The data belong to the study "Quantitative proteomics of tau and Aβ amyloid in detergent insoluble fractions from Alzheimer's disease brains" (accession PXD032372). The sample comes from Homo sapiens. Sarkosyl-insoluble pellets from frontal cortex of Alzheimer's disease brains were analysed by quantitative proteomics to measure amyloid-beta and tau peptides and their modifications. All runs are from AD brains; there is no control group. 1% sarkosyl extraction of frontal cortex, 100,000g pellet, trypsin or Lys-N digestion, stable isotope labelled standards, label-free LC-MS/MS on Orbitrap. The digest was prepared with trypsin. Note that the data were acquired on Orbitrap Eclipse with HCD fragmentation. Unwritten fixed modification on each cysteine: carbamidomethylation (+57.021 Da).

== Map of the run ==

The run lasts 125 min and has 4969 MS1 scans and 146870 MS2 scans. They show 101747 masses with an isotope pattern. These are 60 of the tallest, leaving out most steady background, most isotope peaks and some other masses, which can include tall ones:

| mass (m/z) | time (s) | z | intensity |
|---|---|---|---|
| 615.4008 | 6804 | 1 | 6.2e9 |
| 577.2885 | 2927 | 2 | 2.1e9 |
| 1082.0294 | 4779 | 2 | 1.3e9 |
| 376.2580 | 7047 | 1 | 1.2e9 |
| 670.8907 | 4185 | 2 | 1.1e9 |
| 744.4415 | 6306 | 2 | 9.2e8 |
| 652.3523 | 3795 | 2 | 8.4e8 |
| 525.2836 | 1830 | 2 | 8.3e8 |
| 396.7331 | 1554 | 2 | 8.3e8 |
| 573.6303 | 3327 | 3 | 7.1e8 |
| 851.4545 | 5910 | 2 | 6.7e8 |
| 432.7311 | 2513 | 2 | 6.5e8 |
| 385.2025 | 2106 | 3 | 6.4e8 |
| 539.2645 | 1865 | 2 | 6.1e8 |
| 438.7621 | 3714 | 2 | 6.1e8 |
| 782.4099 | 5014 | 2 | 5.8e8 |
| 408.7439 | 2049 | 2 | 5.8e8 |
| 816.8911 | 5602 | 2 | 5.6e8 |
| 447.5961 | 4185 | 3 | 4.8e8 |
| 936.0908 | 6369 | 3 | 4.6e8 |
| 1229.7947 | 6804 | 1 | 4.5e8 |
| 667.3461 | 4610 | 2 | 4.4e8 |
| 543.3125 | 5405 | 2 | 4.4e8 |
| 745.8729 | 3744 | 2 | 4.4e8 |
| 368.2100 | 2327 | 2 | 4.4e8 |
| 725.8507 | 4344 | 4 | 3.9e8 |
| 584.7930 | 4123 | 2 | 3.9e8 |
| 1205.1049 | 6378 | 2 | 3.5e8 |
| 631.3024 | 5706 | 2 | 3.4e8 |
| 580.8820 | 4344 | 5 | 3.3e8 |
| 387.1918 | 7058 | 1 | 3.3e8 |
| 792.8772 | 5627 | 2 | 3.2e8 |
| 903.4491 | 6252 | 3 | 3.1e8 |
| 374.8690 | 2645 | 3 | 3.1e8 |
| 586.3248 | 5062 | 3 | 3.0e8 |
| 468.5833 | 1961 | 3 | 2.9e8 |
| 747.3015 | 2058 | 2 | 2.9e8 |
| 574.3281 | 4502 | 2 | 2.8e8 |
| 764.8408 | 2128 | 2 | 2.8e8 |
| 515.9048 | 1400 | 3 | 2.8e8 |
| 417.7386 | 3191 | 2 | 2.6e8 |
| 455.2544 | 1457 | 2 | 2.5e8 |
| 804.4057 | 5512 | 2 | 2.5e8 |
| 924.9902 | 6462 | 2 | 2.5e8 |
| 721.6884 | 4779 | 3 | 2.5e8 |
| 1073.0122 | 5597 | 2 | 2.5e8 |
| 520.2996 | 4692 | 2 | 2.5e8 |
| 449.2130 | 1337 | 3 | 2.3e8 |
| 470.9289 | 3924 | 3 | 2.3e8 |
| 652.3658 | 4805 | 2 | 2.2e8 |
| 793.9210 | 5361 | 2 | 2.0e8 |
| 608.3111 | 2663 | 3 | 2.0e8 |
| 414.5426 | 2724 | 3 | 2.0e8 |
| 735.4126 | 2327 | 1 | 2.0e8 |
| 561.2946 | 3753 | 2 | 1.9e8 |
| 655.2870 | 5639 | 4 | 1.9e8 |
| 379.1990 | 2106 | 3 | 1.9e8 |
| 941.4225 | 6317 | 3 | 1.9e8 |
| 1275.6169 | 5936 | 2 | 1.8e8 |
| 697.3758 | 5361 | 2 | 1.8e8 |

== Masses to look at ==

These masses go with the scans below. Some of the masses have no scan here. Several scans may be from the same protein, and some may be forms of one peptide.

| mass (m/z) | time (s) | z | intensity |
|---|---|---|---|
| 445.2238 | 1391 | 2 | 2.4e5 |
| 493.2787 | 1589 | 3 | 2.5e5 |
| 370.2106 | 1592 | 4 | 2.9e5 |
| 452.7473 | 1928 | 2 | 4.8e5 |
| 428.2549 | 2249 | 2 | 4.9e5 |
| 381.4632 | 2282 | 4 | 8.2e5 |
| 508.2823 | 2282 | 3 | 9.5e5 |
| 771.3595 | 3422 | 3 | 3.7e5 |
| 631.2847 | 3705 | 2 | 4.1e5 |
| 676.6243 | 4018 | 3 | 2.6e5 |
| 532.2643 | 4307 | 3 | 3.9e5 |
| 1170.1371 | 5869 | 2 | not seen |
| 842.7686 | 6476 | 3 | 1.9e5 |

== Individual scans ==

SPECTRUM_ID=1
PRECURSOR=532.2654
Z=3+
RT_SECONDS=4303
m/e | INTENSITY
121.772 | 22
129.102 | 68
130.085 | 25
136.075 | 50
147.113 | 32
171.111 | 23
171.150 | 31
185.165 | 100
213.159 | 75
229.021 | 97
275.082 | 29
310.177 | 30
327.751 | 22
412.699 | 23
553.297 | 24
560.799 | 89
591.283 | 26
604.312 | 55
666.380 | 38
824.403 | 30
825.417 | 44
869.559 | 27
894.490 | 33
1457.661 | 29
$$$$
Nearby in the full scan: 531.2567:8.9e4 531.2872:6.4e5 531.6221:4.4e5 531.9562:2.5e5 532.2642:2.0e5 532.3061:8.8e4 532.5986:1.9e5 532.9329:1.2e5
Hits: {"NCLSPEDIIDKYK": 0.99}
Source protein: Trafficking protein particle complex subunit 9 (TRAPPC9, Q96Q05)
Interpreted peaks:
- y1-H2O, 129.102
- y1-NH3, 130.085
- imm Y, 136.075
- y1, 147.113
- b2, 275.082
- y2, 310.177
- y4, 553.297
- y9^2, 560.799
- y10^2, 604.312
- y5, 666.380
- y7, 894.490

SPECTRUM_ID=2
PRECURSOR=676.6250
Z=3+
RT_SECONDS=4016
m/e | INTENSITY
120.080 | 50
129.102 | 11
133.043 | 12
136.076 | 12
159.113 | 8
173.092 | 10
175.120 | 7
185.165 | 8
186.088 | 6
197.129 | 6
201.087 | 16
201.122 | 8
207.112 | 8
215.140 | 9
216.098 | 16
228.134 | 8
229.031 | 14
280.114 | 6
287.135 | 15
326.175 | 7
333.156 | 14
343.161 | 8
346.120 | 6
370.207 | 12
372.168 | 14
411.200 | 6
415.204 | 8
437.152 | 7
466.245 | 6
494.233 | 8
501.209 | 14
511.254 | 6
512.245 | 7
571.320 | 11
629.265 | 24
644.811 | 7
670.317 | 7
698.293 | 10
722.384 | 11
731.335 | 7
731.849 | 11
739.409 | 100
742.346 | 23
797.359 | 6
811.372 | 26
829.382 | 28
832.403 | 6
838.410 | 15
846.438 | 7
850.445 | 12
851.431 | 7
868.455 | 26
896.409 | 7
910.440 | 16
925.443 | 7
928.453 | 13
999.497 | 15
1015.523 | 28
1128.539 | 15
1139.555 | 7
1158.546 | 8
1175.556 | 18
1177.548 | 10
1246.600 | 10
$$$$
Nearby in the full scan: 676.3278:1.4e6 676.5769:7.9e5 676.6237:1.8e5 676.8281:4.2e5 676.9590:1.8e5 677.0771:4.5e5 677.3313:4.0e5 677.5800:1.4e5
Hits: no confident match

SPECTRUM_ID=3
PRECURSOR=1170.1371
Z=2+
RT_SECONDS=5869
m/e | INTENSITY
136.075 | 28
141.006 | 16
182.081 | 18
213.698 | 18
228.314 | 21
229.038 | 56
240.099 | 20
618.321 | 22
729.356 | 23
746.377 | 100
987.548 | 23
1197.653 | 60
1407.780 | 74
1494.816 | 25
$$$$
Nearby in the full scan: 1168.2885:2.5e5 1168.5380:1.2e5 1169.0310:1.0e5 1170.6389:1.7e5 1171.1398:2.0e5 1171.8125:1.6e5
Hits: {"VTIQQFQSPLPIQIPSSQATR": 0.60}
Source protein: Leucine-rich repeat-containing protein 7 (LRRC7, Q96NW7), if the peptide is right
Interpreted peaks:
- y7-NH3, 729.356
- y7, 746.377
- y11, 1197.653
- y13, 1407.780
- y14, 1494.816

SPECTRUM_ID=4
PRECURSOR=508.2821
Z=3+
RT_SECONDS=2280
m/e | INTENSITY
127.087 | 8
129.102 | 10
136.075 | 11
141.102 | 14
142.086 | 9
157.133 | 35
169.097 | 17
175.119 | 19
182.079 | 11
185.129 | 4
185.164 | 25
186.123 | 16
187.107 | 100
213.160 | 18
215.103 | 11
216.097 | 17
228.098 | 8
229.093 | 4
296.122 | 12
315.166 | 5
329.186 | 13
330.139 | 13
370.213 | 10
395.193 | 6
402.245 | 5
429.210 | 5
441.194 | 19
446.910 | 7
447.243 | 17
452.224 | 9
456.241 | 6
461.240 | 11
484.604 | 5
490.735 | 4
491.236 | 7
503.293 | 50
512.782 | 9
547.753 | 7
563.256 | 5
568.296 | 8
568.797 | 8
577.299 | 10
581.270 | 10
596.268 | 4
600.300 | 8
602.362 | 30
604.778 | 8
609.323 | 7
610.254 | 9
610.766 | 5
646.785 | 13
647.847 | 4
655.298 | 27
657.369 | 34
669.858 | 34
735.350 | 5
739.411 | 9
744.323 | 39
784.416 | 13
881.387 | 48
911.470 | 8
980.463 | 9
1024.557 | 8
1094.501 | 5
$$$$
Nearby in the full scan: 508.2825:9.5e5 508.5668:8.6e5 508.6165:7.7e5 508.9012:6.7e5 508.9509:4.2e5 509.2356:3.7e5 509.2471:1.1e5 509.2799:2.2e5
Hits: {"VSQALIRSFSSTAR": 0.90}
Source protein: Cytochrome c oxidase subunit 7A1, mitochondrial (COX7A1, P24310)
Interpreted peaks:
- b2-H2O, 169.097
- y1, 175.119
- b2, 187.107
- b3, 315.166
- y8^2, 456.241
- y9^2, 512.782
- y8, 911.470
- y9, 1024.557
Probably co-isolated: DVTNNVHYENYR, charge 3, m/z 508.57; its peaks: b2 215.103, y3 452.224, y4 581.270, y6 881.387, y7 980.463, y8 1094.501

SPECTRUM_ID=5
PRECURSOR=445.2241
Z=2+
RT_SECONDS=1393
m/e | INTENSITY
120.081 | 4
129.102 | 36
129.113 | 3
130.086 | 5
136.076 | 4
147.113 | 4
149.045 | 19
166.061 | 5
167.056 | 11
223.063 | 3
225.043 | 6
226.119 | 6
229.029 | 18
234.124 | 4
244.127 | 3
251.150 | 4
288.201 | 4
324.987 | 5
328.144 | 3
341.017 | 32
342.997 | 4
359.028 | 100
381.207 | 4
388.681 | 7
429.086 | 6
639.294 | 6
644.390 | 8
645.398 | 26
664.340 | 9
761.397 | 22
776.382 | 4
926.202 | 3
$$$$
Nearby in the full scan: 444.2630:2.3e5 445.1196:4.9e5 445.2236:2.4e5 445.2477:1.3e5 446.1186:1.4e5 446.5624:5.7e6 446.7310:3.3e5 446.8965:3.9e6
Hits: {"QPTTWEK": 0.50}
Source protein: LINE-1 retrotransposable element ORF2 protein (O00370), if the peptide is right
Interpreted peaks:
- y1-H2O, 129.102
- y1-NH3, 130.086
- y1, 147.113
- b2, 226.119
- y5, 664.340
- y6, 761.397

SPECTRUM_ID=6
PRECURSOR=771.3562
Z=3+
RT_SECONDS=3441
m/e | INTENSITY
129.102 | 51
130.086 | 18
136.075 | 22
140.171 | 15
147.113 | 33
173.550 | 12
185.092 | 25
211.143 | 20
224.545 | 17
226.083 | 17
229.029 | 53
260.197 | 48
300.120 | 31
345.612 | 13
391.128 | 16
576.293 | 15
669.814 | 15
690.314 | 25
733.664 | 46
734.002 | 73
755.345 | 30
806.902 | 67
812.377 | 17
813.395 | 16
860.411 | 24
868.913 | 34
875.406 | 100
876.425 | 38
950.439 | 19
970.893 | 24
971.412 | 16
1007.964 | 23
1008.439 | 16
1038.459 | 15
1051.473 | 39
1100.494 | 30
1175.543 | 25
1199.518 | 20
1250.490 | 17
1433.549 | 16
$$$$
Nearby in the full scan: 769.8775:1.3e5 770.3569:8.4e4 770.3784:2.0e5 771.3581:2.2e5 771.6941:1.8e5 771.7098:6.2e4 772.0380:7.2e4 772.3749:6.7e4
Hits: {"IPSDYNLGNYGDKPSDNSDLK": 0.99}
Source protein: Leucine-rich repeat-containing protein 7 (LRRC7, Q96NW7)
Interpreted peaks:
- y1-H2O, 129.102
- y1-NH3, 130.086
- imm Y, 136.075
- y1, 147.113
- int(PS), 185.092
- b2, 211.143
- y2, 260.197
- int(PSD), 300.120
- y5, 576.293
- y12^2, 669.814
- b6, 690.314
- y20^3, 733.664
- y20^3 M+1, 734.002
- y14^2, 755.345
- b8, 860.411
- y16^2, 868.913
- y8, 875.406
- y17^2, 950.439
- y18^2, 1007.964
- y19^2, 1051.473
- y11, 1175.543

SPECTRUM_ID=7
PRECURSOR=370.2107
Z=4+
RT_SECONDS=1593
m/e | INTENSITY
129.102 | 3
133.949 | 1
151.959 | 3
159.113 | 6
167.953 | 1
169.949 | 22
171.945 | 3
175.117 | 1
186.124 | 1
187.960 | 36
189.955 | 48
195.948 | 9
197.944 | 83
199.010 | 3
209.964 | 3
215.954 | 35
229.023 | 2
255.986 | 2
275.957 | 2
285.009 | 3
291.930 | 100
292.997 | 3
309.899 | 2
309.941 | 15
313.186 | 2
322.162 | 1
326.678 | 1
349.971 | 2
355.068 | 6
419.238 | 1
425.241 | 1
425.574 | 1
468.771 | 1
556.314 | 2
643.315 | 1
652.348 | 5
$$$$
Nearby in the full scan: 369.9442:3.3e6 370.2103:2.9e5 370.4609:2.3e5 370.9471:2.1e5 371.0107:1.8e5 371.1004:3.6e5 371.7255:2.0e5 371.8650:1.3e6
Hits: {"SVQNLVGKPSHGVR": 0.90}
Source protein: Leucine-rich repeat-containing protein 7 (LRRC7, Q96NW7)
Interpreted peaks:
- a2, 159.113
- y1, 175.117
- y6^2, 326.678
- y8^2, 419.238
- y9^2, 468.771
- y6, 652.348

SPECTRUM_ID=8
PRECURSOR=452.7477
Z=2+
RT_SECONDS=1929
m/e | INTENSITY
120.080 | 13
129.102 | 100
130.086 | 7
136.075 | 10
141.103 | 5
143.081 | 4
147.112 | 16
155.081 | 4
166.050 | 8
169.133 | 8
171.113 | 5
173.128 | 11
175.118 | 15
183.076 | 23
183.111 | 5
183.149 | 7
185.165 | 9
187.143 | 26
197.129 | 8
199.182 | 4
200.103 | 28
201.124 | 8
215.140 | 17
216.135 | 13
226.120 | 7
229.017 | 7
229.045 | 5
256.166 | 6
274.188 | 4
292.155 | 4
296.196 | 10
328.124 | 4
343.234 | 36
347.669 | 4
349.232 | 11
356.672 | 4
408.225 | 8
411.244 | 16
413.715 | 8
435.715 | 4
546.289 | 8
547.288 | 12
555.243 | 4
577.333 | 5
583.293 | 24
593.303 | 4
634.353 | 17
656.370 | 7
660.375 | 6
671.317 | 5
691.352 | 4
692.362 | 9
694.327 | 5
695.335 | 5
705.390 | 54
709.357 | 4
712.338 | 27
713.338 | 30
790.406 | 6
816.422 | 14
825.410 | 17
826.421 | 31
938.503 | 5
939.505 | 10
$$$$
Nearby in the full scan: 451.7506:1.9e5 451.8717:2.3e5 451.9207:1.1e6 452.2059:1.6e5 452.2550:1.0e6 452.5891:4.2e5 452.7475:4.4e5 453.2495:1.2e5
Hits: {"AQAGSFPVK": 0.99}
Source protein: Leucine-rich repeat-containing protein 7 (LRRC7, Q96NW7)
Interpreted peaks:
- imm F, 120.080
- y1-H2O, 129.102
- y1-NH3, 130.086
- y1, 147.112
- b2-NH3, 183.076
- b2, 200.103
- y3, 343.234
- y8-H2O^2, 408.225
- y5, 577.333
- y6, 634.353
- y7, 705.390
- y8-NH3, 816.422
Probably co-isolated: SKVTLLEGDHVR, charge 3, m/z 451.92; its peaks: y1 175.118, b2 216.135, y2 274.188, y3 411.244, y5 583.293, y6 712.338, y8 938.503

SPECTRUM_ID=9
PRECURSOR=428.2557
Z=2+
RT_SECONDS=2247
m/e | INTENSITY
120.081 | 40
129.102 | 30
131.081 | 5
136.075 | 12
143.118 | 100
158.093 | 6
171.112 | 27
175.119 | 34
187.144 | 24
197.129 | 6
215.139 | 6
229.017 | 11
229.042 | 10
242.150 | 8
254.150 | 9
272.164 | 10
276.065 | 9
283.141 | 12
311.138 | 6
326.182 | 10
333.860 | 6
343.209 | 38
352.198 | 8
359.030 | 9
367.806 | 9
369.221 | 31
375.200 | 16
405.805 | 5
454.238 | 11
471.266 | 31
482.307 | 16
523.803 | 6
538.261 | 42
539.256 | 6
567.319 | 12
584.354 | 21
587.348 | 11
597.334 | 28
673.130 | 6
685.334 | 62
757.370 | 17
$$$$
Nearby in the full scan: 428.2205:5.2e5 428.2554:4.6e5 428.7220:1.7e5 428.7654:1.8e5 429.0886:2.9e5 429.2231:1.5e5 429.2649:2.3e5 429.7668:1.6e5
Hits: {"GITLQPAR": 0.99}
Source protein: Leucine-rich repeat-containing protein 7 (LRRC7, Q96NW7)
Interpreted peaks:
- a2, 143.118
- y1-NH3, 158.093
- b2, 171.112
- y1, 175.119
- int(IT-CO), 187.144
- int(IT-H2O), 197.129
- int(IT), 215.139
- int(LQ), 242.150
- b3-H2O, 254.150
- b3, 272.164
- y3-NH3, 326.182
- y3, 343.209
- y4-NH3, 454.238
- y4, 471.266
- y5-NH3, 567.319
- y5, 584.354

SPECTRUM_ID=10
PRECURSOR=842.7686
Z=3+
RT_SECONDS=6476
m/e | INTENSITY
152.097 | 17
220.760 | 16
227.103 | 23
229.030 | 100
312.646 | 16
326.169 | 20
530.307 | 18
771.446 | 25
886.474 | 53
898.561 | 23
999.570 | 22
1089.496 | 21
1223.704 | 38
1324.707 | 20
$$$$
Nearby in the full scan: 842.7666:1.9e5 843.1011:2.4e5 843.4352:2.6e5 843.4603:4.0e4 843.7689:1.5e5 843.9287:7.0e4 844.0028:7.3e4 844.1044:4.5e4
Hits: {"LDLGNNEFGELPEVLDQIQNLR": 0.90}
Source protein: Leucine-rich repeat-containing protein 7 (LRRC7, Q96NW7)
Interpreted peaks:
- int(PEV), 326.169
- y4, 530.307
- y6, 771.446
- y7, 886.474
- y8, 999.570
- b10, 1089.496
- y11, 1324.707

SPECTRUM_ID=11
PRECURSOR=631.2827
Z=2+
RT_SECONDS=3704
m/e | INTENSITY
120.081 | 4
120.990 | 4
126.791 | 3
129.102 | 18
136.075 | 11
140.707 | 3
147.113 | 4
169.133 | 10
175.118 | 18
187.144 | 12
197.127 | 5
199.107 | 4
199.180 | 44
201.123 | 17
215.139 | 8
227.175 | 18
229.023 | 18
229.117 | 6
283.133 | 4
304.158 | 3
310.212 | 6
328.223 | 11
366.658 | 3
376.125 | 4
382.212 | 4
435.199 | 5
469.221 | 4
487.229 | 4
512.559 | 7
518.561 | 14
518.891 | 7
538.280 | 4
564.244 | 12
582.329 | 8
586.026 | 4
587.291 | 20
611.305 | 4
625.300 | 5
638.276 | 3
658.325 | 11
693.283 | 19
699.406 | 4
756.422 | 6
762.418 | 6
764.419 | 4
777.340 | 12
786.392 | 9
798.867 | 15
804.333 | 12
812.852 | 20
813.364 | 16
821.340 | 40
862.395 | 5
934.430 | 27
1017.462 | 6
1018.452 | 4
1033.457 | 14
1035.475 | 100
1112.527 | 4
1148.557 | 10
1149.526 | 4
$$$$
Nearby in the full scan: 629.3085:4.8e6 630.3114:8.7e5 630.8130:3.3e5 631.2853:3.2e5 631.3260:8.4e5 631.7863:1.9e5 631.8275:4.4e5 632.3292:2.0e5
Hits: {"DLSCQAPWER": 0.90}
Source protein: Leucine-rich repeat-containing protein 7 (LRRC7, Q96NW7)
Interpreted peaks:
- y1, 175.118
- a2, 201.123
- b2, 229.117
- y2, 304.158
- y4, 587.291
- y5, 658.325
- y6, 786.392
- y8, 1033.457
Probably co-isolated: IITLQEEMER, charge 2, m/z 631.33; its peaks: b2 227.175, b3 328.223, y3 435.199, y4 564.244, y5 693.283, y6 821.340, y7 934.430, y8 1035.475, y9 1148.557

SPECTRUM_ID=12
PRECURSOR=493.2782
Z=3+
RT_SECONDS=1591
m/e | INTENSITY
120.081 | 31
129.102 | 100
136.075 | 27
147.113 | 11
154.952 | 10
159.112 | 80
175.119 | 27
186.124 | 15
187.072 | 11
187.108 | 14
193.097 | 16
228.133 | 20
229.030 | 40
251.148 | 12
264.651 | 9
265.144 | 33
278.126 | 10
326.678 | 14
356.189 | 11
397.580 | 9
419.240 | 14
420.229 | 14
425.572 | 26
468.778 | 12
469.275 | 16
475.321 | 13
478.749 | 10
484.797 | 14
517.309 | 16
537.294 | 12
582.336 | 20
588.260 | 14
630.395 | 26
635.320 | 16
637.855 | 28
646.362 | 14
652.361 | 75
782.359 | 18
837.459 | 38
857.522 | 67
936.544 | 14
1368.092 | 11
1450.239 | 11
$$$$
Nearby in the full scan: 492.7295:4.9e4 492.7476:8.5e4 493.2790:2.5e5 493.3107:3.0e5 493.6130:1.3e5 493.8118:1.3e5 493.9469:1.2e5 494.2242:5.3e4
Same neutral mass as scan 7, in a different charge state and at about the same time. The peaks in common include that scan's y1, y6, y6^2, y8^2 and y9^2.
Hits: {"SVQNLVGKPSHGVR": 0.90}
Source protein: Leucine-rich repeat-containing protein 7 (LRRC7, Q96NW7)
Interpreted peaks:
- a2, 159.112
- y1, 175.119
- b2, 187.108
- y6^2, 326.678
- y8^2, 419.240
- y9^2, 468.778
- y5-H2O, 537.294
- y11^2, 582.336
- y6-NH3, 635.320
- y12-NH3^2, 637.855
- y12^2, 646.362
- y6, 652.361
- y8, 837.459
- y9, 936.544

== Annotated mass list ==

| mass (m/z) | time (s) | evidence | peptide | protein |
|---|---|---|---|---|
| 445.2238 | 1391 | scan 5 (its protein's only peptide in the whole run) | QPTTWEK (only a guess) | LINE-1 retrotransposable element ORF2 protein (O00370), if the peptide is right (rests on one peptide) |
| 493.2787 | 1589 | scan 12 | SVQNLVGKPSHGVR | LRRC7 |
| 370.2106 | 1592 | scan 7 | SVQNLVGKPSHGVR | LRRC7 |
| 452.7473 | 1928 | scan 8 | AQAGSFPVK | LRRC7 |
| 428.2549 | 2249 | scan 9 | GITLQPAR | LRRC7 |
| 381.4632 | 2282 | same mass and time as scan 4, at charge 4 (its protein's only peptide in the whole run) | VSQALIRSFSSTAR | COX7A1 (rests on one peptide) |
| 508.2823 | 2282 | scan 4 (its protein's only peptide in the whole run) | VSQALIRSFSSTAR | COX7A1 (rests on one peptide) |
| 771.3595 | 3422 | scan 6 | IPSDYNLGNYGDKPSDNSDLK | LRRC7 |
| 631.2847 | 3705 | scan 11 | DLSCQAPWER | LRRC7 |
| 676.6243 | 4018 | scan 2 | not assigned | - |
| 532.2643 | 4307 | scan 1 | NCLSPEDIIDKYK | TRAPPC9 |
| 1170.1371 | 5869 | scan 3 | VTIQQFQSPLPIQIPSSQATR (uncertain) | LRRC7, if the peptide is right |
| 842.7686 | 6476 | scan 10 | LDLGNNEFGELPEVLDQIQNLR | LRRC7 |

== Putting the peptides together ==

- Scans 6, 7, 8, 9, 10, 11 and 12: 6 peptides of Leucine-rich repeat-containing protein 7 (LRRC7, Q96NW7). These scans cover residues 189-210, 478-487, 491-498, 582-595, 1184-1192 and 1231-1251 of its 1537 residues. Scan 3 may belong here too.